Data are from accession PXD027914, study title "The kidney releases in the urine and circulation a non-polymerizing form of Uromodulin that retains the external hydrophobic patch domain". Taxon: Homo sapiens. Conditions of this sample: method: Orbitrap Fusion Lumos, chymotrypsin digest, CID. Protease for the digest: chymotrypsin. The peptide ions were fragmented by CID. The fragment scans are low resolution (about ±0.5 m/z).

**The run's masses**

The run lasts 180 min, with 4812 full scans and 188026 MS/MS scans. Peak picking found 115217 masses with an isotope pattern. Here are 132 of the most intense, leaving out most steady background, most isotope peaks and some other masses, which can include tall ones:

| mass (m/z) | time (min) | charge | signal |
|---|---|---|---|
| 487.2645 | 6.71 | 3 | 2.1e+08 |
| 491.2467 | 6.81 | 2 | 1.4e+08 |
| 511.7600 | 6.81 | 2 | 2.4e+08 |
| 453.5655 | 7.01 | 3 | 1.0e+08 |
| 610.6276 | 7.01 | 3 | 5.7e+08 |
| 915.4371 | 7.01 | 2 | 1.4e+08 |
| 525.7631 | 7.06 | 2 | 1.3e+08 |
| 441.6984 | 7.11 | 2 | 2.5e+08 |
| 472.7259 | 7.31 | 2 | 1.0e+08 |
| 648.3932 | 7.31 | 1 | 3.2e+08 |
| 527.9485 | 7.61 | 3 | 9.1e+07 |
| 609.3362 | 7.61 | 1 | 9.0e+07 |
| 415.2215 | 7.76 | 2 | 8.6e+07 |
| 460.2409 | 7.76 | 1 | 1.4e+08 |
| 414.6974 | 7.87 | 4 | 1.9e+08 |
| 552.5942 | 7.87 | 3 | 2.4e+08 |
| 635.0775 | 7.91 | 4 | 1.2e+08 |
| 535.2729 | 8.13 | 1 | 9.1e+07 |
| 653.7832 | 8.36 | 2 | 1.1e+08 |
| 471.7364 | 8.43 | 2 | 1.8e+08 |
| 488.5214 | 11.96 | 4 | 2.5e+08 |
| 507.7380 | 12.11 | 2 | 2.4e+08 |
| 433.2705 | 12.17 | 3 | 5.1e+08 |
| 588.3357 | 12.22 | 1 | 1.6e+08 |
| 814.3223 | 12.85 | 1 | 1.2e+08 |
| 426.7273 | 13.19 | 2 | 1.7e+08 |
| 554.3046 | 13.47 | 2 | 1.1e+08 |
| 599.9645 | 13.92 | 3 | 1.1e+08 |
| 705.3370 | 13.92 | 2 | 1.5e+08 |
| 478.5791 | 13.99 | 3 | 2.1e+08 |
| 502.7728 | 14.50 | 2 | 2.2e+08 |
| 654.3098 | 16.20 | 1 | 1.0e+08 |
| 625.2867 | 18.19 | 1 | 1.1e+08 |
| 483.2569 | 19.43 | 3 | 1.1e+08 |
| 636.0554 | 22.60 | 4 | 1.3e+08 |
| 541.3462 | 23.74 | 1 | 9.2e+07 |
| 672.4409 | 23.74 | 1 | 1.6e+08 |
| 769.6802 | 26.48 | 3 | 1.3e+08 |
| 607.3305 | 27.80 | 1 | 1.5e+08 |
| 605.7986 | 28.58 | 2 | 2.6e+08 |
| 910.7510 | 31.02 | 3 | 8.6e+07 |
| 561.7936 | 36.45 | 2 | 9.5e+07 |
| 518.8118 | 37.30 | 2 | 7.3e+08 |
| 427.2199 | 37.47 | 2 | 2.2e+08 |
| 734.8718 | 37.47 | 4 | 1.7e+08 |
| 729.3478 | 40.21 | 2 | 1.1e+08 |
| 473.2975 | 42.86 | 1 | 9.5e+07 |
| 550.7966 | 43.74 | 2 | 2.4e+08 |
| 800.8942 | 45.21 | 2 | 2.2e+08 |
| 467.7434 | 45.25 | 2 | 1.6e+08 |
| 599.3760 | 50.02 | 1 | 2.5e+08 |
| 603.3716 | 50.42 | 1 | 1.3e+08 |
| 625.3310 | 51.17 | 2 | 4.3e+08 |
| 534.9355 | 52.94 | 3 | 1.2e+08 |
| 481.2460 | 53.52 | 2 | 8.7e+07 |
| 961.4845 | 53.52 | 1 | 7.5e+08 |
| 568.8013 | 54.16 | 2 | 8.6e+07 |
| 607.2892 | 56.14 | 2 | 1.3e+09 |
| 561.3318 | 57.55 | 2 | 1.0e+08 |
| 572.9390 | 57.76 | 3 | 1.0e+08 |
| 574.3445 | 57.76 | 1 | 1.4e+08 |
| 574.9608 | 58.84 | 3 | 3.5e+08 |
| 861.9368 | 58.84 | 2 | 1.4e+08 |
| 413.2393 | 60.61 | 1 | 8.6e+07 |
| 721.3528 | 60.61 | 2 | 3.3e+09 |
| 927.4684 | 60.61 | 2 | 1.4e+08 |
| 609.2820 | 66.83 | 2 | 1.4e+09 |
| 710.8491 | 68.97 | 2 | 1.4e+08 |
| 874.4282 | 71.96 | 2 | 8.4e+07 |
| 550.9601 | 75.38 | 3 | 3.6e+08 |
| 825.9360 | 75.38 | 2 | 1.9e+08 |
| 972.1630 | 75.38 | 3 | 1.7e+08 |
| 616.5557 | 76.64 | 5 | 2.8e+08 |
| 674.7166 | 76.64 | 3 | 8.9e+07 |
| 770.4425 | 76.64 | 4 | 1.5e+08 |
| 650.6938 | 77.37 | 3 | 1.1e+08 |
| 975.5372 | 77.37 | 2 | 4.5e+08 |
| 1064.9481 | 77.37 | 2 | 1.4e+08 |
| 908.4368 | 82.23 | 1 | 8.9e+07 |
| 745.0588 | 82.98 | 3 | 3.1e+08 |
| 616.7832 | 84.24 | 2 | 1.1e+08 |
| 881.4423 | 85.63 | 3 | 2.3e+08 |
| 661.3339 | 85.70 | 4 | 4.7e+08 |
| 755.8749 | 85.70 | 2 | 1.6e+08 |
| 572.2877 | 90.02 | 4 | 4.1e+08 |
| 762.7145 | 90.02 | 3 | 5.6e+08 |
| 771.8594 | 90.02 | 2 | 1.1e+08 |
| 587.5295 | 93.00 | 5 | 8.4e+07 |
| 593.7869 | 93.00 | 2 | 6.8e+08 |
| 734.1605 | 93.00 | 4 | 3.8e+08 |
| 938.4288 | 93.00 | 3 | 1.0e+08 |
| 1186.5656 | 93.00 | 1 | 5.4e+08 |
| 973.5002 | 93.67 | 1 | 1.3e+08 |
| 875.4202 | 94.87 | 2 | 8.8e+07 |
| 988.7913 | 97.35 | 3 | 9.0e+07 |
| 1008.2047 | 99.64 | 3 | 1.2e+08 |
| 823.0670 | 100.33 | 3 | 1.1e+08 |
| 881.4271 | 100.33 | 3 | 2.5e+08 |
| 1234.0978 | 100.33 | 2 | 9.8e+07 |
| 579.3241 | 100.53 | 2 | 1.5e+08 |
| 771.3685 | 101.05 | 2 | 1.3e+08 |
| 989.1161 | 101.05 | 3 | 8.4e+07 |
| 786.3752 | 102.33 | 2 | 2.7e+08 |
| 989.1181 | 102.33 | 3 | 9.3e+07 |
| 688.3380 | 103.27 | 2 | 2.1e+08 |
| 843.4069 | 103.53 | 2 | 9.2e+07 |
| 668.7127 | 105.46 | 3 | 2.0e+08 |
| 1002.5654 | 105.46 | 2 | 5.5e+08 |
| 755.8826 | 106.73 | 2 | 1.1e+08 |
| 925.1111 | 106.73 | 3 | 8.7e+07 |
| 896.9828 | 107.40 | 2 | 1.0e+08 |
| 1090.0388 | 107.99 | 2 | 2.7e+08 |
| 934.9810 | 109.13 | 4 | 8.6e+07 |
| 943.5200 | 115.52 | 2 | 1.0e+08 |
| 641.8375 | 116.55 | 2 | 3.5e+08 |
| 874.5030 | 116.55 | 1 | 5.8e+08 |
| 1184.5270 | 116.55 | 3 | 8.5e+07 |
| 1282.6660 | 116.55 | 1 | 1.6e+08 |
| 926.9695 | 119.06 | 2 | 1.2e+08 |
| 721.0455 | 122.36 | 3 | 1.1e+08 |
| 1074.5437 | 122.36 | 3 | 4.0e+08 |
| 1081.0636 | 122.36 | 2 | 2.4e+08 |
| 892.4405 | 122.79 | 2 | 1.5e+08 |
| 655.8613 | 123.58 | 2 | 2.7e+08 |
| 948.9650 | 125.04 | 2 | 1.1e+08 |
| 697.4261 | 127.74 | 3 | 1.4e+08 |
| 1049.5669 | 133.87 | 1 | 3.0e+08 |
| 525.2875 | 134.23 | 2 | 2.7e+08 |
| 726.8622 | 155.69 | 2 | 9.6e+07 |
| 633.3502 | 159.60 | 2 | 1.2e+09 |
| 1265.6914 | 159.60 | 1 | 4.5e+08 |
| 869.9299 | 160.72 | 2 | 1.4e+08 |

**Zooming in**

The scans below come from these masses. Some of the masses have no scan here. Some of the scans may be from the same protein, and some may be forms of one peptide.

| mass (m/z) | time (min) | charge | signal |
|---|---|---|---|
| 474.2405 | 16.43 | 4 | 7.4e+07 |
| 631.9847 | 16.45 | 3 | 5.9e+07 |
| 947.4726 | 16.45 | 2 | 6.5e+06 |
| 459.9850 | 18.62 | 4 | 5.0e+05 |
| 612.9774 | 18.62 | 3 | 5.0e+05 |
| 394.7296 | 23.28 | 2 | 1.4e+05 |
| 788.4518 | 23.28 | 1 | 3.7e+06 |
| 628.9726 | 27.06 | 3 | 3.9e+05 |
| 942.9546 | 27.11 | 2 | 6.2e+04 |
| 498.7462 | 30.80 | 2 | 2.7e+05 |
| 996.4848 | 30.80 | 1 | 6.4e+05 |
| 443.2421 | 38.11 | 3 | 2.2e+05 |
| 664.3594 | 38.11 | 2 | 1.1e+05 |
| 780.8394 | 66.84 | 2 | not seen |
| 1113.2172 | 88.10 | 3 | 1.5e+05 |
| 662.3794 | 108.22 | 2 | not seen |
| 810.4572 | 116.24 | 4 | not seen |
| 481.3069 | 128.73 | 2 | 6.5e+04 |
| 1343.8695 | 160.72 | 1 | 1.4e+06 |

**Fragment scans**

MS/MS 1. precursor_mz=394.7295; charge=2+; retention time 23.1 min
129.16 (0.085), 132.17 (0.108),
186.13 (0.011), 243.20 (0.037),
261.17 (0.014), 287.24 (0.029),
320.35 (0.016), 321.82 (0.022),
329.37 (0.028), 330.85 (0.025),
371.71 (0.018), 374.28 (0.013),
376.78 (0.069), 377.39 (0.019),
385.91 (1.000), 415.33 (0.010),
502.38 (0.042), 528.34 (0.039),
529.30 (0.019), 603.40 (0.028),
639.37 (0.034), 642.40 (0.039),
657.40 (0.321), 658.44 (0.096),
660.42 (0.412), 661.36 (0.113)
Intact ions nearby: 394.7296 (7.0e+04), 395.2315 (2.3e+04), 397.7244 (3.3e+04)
Fragment ions: 129.16 b2, 132.17 y1, 186.13 b3, 243.20 y2-H2O, 261.17 y2, 287.24 b4, 321.82 y6-H2O²⁺, 329.37 b7²⁺, 330.85 y6²⁺, 374.28 y3, 385.91 prec-H2O²⁺, 415.33 b5, 502.38 y4, 528.34 b6, 603.40 y5, 639.37 b7-H2O, 642.40 y6-H2O, 657.40 b7, 658.44 b7 iso1, 660.42 y6, 661.36 y6 iso1
Suggested sequence: GAGTKLEL
Probability: 99%

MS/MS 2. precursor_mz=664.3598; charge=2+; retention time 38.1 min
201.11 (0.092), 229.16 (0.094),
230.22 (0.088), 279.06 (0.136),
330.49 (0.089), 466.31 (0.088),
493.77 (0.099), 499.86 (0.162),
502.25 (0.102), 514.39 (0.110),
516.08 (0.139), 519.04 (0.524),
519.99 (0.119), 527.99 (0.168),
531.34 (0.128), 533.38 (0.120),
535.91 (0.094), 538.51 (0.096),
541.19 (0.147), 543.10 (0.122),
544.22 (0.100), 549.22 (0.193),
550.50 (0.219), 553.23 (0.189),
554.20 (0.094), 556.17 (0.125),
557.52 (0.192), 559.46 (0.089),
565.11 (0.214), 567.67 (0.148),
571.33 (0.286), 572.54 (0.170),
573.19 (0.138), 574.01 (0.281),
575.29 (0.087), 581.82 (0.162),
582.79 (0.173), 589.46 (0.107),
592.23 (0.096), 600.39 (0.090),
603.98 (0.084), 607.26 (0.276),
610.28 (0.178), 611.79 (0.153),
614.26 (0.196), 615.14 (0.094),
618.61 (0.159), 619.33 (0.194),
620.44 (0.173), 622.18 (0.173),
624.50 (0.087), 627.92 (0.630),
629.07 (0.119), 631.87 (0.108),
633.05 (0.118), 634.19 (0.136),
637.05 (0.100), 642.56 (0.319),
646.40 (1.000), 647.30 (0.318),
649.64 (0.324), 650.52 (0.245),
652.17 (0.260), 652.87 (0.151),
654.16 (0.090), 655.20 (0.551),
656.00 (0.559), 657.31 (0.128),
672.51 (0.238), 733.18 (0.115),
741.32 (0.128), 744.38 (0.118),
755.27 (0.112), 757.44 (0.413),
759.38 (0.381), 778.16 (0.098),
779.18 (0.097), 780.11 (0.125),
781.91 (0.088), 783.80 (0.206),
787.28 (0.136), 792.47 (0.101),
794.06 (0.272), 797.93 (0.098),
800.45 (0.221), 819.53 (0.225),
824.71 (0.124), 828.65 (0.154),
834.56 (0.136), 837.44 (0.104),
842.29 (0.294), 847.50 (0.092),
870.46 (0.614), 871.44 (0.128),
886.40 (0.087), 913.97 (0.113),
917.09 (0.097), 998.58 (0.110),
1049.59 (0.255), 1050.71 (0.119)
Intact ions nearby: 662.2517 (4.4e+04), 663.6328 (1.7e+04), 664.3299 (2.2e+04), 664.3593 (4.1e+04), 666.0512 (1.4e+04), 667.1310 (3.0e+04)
Fragment ions: 201.11 a2, 229.16 b2, 553.23 b5-H2O, 571.33 b5, 655.20 prec-H2O²⁺, 672.51 b6, 757.44 y7, 800.45 b7, 870.46 y8, 871.44 y8 iso1, 998.58 y9
Suggested sequence: DLTKITKTSSSF
Probability: 99%
Source protein: Sex hormone-binding globulin (SHBG, P04278)

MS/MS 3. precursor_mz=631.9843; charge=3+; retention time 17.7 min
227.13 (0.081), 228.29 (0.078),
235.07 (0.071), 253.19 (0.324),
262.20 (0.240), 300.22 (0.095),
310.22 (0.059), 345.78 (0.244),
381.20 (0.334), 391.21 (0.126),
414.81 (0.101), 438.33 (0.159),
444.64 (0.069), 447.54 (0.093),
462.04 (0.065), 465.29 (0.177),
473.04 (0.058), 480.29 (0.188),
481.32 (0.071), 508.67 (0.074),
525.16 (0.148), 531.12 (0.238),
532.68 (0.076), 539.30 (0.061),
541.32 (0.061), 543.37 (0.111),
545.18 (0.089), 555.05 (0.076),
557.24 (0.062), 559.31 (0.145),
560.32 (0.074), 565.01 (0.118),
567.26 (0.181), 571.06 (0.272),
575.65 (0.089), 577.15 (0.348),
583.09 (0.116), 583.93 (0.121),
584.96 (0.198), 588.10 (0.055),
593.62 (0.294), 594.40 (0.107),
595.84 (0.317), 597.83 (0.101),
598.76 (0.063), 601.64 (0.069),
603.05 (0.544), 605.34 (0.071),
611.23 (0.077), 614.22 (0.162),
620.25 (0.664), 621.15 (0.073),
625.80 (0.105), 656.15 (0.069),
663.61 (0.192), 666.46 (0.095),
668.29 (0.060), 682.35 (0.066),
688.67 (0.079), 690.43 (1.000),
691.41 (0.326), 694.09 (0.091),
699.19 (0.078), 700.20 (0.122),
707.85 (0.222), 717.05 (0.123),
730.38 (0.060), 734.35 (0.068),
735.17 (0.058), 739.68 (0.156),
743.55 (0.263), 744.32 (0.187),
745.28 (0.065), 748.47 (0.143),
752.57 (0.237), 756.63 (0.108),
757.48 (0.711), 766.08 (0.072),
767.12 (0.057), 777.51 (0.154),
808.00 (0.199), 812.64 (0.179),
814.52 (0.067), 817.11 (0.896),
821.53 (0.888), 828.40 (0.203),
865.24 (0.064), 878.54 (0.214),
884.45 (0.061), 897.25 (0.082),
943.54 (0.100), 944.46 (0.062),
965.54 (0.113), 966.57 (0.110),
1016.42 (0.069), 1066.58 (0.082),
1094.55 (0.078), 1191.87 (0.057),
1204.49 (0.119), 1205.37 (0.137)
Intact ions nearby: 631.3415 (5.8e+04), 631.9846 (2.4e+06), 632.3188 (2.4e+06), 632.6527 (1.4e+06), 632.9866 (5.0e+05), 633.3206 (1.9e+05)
Fragment ions: 235.07 y2-H2O, 253.19 y2, 262.20 b2, 345.78 y6²⁺, 381.20 y3, 391.21 b3, 414.81 b7²⁺, 465.29 b8²⁺, 480.29 y4, 481.32 y4 iso1, 508.67 b9²⁺, 545.18 b5-H2O or y15³⁺, 559.31 b10²⁺, 577.15 b16³⁺, 597.83 y11²⁺, 603.05 b11²⁺, 666.46 y12²⁺, 682.35 b6-H2O, 690.43 y6, 691.41 y6 iso1, 707.85 b13²⁺, 717.05 y13²⁺, 743.55 y14-H2O²⁺, 748.47 b14-H2O²⁺, 752.57 y14²⁺, 757.48 b14²⁺, 777.51 y7, 812.64 b15-H2O²⁺, 817.11 y15²⁺, 821.53 b15²⁺, 828.40 b7, 878.54 y8, 897.25 y16²⁺, 965.54 y9, 1016.42 b9, 1066.58 y10, 1204.49 b11
Suggested sequence: TC[Carbamidomethyl]EATHKTSTSPIVKSF
Probability: 99%

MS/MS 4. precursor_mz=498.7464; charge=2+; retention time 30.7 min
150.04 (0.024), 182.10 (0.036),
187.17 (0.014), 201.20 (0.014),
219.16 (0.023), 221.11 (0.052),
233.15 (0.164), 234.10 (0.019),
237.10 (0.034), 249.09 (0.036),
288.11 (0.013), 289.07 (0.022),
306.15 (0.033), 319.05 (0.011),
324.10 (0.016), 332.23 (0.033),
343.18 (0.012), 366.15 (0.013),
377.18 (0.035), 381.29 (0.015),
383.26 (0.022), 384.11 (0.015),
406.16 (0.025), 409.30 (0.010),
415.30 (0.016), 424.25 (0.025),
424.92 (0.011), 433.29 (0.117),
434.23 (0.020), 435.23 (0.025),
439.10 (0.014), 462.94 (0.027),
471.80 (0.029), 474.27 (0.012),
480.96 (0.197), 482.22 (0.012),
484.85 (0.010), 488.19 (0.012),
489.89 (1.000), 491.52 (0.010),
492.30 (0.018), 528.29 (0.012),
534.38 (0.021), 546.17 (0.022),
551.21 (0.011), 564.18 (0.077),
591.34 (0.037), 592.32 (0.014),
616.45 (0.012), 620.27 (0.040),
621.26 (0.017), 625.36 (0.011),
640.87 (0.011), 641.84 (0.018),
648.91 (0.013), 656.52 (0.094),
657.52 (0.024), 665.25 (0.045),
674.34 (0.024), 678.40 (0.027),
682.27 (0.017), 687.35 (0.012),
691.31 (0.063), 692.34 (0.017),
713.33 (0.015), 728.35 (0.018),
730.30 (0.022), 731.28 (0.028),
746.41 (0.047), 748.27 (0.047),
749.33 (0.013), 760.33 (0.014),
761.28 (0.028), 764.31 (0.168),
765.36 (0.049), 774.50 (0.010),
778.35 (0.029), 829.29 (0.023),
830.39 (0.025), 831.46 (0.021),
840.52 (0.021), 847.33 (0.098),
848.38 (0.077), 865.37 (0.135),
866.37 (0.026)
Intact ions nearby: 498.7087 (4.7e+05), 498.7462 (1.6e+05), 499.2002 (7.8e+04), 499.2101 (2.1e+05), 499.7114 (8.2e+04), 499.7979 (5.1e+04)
Fragment ions: 233.15 y2, 332.23 y3, 406.16 b5, 433.29 y4, 434.23 y4 iso1, 489.89 prec-H2O²⁺, 534.38 y5, 546.17 b7-H2O, 564.18 b7, 591.34 y6, 592.32 y6 iso1, 665.25 b8, 678.40 y7, 746.41 b9-H2O, 764.31 b9, 847.33 b10-H2O, 865.37 b10, 866.37 b10 iso1
Suggested sequence: SGSSSGTTVTL
Probability: 99%
Source protein: Immunoglobulin lambda variable 3-25 (IGLV3-25, P01717) (or a close relative)

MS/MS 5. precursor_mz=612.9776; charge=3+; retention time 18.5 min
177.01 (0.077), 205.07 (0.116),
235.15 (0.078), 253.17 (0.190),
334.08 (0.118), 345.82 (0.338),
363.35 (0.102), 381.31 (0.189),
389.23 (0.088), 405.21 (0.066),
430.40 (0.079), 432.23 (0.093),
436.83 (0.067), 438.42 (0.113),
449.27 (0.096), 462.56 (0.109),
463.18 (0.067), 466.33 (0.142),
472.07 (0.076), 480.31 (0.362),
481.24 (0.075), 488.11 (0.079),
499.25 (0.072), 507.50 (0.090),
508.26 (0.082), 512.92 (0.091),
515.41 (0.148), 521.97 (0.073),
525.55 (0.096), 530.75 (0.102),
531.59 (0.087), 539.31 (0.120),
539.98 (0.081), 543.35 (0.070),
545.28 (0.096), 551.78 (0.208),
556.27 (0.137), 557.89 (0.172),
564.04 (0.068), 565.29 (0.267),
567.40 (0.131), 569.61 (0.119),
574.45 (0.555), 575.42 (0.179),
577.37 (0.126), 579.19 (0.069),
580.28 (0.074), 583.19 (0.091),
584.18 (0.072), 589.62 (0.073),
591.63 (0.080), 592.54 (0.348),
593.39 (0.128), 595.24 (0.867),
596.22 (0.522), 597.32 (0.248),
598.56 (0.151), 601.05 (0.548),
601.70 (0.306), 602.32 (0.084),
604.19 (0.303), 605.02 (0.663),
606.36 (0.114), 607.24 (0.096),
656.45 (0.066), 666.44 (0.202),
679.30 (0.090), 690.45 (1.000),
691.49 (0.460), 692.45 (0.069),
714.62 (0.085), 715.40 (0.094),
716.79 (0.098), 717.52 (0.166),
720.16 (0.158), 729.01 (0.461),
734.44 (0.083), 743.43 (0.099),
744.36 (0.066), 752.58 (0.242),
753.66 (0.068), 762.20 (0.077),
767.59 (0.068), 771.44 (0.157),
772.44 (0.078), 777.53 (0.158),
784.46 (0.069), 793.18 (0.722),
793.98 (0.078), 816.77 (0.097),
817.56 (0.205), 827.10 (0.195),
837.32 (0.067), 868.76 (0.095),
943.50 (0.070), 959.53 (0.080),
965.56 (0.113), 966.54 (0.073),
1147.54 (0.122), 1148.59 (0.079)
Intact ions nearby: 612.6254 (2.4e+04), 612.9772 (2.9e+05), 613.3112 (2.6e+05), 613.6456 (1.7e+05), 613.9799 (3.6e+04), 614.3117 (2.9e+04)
Relative to scan 3, the neutral mass is about 57.02 Da lighter. The peaks in common include that scan's y4, y6, y6²⁺, y7, y9, y12²⁺, y13²⁺ and y14²⁺. Moved by the same mass, divided by the ion's charge: scan 3's b2 to 205.07, b3 to 334.08, b7 to 771.44, b8²⁺ to 436.83, b9 to 959.53.
Fragment ions: 177.01 a2, 205.07 b2, 235.15 y2-H2O, 253.17 y2, 334.08 b3, 345.82 y6²⁺, 381.31 y3, 405.21 b4, 436.83 b8²⁺, 480.31 y4, 481.24 y4 iso1, 530.75 b10²⁺, 545.28 y15³⁺, 574.45 b11²⁺, 666.44 y12²⁺, 679.30 b13²⁺, 690.45 y6, 691.49 y6 iso1, 716.79 y13²⁺, 729.01 b14²⁺, 752.58 y14²⁺, 771.44 b7, 772.44 b7 iso1, 777.53 y7, 793.18 b15²⁺, 868.76 y16²⁺, 959.53 b9, 965.56 y9, 966.54 y9 iso1, 1147.54 b11, 1148.59 b11 iso1
Suggested sequence: TCEATHKTSTSPIVKSF
Probability: 99%

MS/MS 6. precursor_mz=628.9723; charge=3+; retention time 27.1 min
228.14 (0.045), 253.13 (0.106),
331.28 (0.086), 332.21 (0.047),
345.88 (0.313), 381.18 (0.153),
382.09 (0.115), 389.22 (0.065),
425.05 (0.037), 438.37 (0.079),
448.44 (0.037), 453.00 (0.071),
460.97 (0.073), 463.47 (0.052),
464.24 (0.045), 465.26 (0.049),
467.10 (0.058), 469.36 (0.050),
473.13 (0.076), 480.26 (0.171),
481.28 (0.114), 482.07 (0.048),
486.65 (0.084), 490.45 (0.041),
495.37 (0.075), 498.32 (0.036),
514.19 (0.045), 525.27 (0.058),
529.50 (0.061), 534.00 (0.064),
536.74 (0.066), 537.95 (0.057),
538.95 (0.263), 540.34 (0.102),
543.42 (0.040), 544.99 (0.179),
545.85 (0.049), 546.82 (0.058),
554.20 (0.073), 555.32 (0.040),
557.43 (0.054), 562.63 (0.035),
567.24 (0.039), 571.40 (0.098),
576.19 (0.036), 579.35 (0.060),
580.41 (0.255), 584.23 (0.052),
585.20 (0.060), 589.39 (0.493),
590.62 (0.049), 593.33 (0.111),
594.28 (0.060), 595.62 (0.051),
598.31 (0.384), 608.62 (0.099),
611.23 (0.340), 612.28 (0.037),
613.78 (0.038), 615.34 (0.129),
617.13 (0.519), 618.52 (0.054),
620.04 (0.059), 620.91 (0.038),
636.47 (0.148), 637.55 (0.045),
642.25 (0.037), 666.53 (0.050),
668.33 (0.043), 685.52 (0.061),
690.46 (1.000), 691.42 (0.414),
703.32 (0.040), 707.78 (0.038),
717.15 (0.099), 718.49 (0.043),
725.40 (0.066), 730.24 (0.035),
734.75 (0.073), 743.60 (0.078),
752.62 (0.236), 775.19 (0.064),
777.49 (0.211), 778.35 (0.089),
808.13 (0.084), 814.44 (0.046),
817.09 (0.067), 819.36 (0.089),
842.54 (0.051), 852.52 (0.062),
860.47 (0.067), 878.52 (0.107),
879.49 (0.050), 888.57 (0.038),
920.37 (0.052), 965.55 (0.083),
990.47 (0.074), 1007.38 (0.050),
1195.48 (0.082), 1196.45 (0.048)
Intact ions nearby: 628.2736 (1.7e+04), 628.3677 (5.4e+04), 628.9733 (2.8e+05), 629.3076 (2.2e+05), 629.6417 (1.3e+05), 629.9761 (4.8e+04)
Relative to scan 3, this peptide measures about 9.04 Da lighter. Recurring here: that scan's y6, y6²⁺, y7, y8, y9, y12²⁺, y13²⁺ and y14²⁺. Moved by the same mass, divided by the ion's charge: scan 3's b7 to 819.36, b9 to 1007.38, b11 to 1195.48, b13²⁺ to 703.32.
Fragment ions: 253.13 y2, 345.88 y6²⁺, 381.18 y3, 480.26 y4, 544.99 y15³⁺ or b15³⁺, 554.20 b5, 593.33 y5, 598.31 b11²⁺ or y11²⁺, 666.53 y12²⁺, 690.46 y6, 691.42 y6 iso1, 703.32 b13²⁺, 717.15 y13²⁺, 752.62 y14²⁺, 777.49 y7, 778.35 y7 iso1, 808.13 b15-H2O²⁺ or y15-H2O²⁺, 819.36 b7, 878.52 y8, 879.49 y8 iso1, 920.37 b8, 965.55 y9, 1007.38 b9, 1195.48 b11, 1196.45 b11 iso1
Suggested sequence: TC[Trioxidation]EATHKTSTSPIVKSF
Probability: 85%

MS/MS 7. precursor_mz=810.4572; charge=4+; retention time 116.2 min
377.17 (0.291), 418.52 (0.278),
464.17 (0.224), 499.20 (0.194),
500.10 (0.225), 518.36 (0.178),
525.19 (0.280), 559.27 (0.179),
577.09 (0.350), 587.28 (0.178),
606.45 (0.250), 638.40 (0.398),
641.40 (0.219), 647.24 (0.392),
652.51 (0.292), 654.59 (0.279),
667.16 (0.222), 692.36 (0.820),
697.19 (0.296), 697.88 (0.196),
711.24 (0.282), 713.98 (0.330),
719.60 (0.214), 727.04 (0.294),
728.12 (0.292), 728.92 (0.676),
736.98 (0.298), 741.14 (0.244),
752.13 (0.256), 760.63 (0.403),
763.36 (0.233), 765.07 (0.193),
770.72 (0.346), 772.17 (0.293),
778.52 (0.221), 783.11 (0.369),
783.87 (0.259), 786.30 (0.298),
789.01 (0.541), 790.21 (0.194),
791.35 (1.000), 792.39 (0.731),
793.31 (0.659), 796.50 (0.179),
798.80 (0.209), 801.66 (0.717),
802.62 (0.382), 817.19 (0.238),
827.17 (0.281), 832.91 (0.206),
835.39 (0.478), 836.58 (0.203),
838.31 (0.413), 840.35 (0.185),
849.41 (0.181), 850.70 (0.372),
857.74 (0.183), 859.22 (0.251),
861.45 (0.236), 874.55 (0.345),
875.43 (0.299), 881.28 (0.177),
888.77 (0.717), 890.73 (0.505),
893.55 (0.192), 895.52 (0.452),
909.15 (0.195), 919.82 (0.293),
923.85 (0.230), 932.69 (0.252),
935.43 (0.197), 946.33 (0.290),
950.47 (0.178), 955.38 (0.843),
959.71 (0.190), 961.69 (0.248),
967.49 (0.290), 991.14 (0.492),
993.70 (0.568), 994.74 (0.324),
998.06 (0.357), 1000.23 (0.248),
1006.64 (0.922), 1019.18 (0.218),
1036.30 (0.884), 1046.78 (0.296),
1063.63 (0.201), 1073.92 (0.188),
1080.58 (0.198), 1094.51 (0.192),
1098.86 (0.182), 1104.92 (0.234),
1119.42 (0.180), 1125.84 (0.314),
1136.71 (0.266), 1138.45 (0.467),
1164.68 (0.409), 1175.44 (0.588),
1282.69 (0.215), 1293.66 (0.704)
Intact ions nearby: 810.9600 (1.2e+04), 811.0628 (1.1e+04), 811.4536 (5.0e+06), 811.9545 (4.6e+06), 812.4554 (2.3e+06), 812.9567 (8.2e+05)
Fragment ions: 377.17 y3, 464.17 y4, 577.09 y5, 692.36 y6, 791.35 y7, 838.31 y15²⁺, 890.73 y8, 1036.30 b28³⁺, 1125.84 b20²⁺, 1175.44 b21²⁺
Suggested sequence: IFPPKPKDVLTITLTPKVTC[Carbamidomethyl]VVVDISKDD
Probability: 99%

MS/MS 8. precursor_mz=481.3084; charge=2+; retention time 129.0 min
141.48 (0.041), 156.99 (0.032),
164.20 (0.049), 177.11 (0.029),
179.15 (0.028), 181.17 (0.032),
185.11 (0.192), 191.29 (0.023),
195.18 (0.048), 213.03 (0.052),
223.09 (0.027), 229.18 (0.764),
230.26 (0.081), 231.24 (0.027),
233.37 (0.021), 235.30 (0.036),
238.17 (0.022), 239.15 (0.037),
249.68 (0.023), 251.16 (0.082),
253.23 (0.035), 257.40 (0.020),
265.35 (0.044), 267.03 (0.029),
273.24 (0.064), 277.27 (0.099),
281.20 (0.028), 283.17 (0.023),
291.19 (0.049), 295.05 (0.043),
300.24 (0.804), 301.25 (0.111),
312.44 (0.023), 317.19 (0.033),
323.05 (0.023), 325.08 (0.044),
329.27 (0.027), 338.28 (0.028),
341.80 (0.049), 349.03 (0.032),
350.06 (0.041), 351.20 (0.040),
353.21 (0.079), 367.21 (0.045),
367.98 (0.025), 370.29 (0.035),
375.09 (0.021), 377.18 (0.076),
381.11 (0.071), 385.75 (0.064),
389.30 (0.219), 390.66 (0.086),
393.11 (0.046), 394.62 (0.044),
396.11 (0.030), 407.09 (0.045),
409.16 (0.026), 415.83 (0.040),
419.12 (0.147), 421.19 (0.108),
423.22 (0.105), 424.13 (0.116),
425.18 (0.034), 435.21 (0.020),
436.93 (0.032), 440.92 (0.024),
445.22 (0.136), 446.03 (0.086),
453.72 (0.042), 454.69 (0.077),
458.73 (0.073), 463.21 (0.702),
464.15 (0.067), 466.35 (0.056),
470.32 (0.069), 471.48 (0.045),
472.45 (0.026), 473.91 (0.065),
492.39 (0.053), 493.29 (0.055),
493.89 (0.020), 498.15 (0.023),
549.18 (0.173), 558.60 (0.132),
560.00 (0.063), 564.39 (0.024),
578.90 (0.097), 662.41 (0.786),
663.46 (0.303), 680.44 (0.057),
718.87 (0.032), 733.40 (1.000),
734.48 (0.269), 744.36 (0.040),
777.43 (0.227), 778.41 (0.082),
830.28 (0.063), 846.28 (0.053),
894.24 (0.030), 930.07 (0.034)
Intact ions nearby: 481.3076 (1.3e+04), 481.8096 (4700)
Fragment ions: 185.11 b2, 229.18 y2, 300.24 y3, 470.32 y5, 492.39 b5, 549.18 b6, 662.41 b7, 663.46 b7 iso1, 680.44 y7, 733.40 b8, 734.48 b8 iso1, 777.43 y8, 778.41 y8 iso1
Suggested sequence: ALPPLGLAPL
Probability: 99%
Source protein: Sex hormone-binding globulin (SHBG, P04278)

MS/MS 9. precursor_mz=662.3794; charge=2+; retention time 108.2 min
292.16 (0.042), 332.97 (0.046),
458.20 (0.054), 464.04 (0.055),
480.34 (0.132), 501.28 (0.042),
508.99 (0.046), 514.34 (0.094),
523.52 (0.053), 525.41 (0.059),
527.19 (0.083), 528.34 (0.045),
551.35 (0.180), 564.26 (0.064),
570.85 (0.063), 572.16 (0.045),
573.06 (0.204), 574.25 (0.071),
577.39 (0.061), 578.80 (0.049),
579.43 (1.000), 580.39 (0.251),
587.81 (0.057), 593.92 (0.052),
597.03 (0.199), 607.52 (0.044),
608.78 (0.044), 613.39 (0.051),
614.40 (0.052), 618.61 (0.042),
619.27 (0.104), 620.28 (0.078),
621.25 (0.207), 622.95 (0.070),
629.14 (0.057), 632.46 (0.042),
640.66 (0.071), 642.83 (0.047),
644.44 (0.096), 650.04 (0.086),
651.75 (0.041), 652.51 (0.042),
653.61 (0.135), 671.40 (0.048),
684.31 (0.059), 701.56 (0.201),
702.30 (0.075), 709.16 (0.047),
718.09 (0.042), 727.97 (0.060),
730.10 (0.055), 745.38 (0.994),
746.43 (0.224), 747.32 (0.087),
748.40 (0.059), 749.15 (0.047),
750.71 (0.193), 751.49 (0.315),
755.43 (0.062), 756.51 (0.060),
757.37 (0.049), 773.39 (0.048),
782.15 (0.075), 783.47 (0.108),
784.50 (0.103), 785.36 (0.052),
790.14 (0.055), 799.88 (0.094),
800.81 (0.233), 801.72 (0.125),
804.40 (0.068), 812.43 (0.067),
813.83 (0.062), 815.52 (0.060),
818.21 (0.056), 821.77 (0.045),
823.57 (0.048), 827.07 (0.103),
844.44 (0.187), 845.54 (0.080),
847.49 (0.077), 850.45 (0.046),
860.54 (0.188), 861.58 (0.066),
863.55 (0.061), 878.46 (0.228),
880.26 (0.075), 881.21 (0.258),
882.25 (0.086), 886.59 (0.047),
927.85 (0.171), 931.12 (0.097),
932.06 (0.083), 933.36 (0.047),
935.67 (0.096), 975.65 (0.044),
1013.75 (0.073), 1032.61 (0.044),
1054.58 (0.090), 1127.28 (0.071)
Fragment ions: 292.16 y2, 480.34 b4, 551.35 a5, 577.39 y5, 579.43 b5, 580.39 b5 iso1, 597.03 b11²⁺, 653.61 prec-H2O²⁺, 745.38 y7, 746.43 y7 iso1, 844.44 y8, 845.54 y8 iso1, 860.54 b8, 861.58 b8 iso1, 975.65 b9, 1032.61 b10, 1054.58 y10
Suggested sequence: RLPLVPALDGC[Carbamidomethyl]L
Probability: 99%
Source protein: Sex hormone-binding globulin (SHBG, P04278)

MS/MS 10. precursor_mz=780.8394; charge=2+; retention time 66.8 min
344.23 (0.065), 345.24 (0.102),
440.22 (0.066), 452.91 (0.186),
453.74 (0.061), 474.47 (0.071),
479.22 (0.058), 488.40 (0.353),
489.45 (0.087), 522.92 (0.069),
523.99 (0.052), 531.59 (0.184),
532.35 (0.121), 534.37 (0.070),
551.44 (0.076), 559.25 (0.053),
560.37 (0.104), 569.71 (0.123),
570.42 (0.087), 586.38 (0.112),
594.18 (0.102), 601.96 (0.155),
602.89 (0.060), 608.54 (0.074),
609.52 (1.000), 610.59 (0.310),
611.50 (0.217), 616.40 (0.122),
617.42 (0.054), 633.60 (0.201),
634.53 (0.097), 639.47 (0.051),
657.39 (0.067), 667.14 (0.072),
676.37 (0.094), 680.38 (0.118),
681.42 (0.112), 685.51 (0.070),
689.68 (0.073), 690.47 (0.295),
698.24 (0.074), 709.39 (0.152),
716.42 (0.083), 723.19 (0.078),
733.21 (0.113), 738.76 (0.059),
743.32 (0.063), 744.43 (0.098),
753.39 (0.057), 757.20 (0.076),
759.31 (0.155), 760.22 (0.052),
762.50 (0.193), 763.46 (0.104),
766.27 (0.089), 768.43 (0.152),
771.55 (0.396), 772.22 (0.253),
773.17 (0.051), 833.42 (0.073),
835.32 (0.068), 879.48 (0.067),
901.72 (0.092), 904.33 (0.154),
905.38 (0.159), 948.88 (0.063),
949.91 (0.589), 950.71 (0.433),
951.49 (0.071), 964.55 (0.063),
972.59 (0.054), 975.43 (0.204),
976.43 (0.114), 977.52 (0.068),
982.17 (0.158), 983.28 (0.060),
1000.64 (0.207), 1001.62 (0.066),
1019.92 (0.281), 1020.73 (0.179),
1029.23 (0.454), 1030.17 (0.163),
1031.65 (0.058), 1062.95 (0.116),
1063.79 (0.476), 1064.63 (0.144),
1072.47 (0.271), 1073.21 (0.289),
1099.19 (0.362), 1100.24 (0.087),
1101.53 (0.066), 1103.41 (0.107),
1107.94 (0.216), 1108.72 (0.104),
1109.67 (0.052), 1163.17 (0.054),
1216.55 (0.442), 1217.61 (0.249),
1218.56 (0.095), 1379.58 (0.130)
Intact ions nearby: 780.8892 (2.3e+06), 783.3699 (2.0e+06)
Fragment ions: 345.24 b4 or y2, 440.22 b5-H2O, 586.38 b6, 639.47 b7-H2O, 657.39 b7, 768.43 b8-H2O, 771.55 prec-H2O²⁺, 904.33 y7, 975.43 y8, 976.43 y8 iso1, 1101.53 b11, 1103.41 y9, 1216.55 y10, 1217.61 y10 iso1, 1379.58 b13
Suggested sequence: TVSGLQAEDEADYY
Probability: 60%
Alternative assignments: TISGVQAEDEADYY - 20%; AISGLQSEDEADYY - 10%
Source protein: Immunoglobulin lambda-1 light chain (P0DOX8) (or a close relative), if the peptide is right

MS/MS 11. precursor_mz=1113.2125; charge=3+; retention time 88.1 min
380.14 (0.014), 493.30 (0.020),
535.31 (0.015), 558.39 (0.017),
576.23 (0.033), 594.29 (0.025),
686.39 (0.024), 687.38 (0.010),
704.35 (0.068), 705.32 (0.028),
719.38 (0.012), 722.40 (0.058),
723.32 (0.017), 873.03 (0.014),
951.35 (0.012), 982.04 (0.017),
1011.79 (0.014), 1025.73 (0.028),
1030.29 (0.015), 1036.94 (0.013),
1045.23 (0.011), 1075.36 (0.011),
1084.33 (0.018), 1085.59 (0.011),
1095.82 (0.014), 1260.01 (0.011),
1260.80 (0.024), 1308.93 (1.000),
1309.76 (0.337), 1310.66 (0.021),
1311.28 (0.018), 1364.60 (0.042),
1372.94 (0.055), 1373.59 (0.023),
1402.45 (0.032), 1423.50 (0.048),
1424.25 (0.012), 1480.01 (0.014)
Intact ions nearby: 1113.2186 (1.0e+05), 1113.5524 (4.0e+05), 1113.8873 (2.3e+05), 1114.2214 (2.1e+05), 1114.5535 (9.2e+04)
Fragment ions: 380.14 b3, 493.30 b4, 535.31 y4, 576.23 b5-H2O, 594.29 b5, 704.35 b6-H2O, 722.40 b6, 723.32 b6 iso1, 1025.73 y19²⁺, 1308.93 y25²⁺, 1372.94 y26²⁺, 1402.45 b27²⁺, 1423.50 y27²⁺
Suggested sequence: SYELTQPPSVSVSPGQTARITC[Carbamidomethyl]SGDALPKQY
Probability: 90%
Source protein: Immunoglobulin lambda variable 3-25 (IGLV3-25, P01717)

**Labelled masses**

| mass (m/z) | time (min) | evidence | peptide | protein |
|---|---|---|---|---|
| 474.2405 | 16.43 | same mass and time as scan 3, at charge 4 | TC[Carbamidomethyl]EATHKTSTSPIVKSF | - |
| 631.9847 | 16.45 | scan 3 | TC[Carbamidomethyl]EATHKTSTSPIVKSF | - |
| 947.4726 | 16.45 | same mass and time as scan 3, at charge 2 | TC[Carbamidomethyl]EATHKTSTSPIVKSF | - |
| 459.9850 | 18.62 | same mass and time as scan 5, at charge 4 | TCEATHKTSTSPIVKSF | - |
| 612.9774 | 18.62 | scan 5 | TCEATHKTSTSPIVKSF | - |
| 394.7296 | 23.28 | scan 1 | GAGTKLEL | - |
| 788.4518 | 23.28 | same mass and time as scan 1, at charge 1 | GAGTKLEL | - |
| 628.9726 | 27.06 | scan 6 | TC[Trioxidation]EATHKTSTSPIVKSF | - |
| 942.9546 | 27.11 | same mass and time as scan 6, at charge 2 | TC[Trioxidation]EATHKTSTSPIVKSF | - |
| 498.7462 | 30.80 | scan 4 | SGSSSGTTVTL | IGLV3-25 (or a close relative) |
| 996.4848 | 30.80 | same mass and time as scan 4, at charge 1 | SGSSSGTTVTL | IGLV3-25 (or a close relative) |
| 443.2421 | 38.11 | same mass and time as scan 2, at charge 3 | DLTKITKTSSSF | SHBG |
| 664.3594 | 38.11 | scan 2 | DLTKITKTSSSF | SHBG |
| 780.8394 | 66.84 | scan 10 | TVSGLQAEDEADYY (uncertain) | Immunoglobulin lambda-1 light chain (P0DOX8) (or a close relative), if the peptide is right |
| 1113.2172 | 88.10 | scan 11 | SYELTQPPSVSVSPGQTARITC[Carbamidomethyl]SGDALPKQY | IGLV3-25 |
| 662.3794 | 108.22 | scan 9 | RLPLVPALDGC[Carbamidomethyl]L | SHBG |
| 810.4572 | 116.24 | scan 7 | IFPPKPKDVLTITLTPKVTC[Carbamidomethyl]VVVDISKDD | - |
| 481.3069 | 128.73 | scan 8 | ALPPLGLAPL | SHBG |
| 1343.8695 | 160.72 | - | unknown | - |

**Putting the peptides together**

- Scans 2, 8 and 9: 3 peptides of Sex hormone-binding globulin (SHBG, P04278). These scans cover residues 62-73, 183-194 and 327-336 of its 402 residues.
- Scans 4 and 11: 2 peptides of Immunoglobulin lambda variable 3-25 (IGLV3-25, P01717). These scans cover residues 20-50 and 81-91 of its 112 residues. 1 of the peptides could also come from a close relative.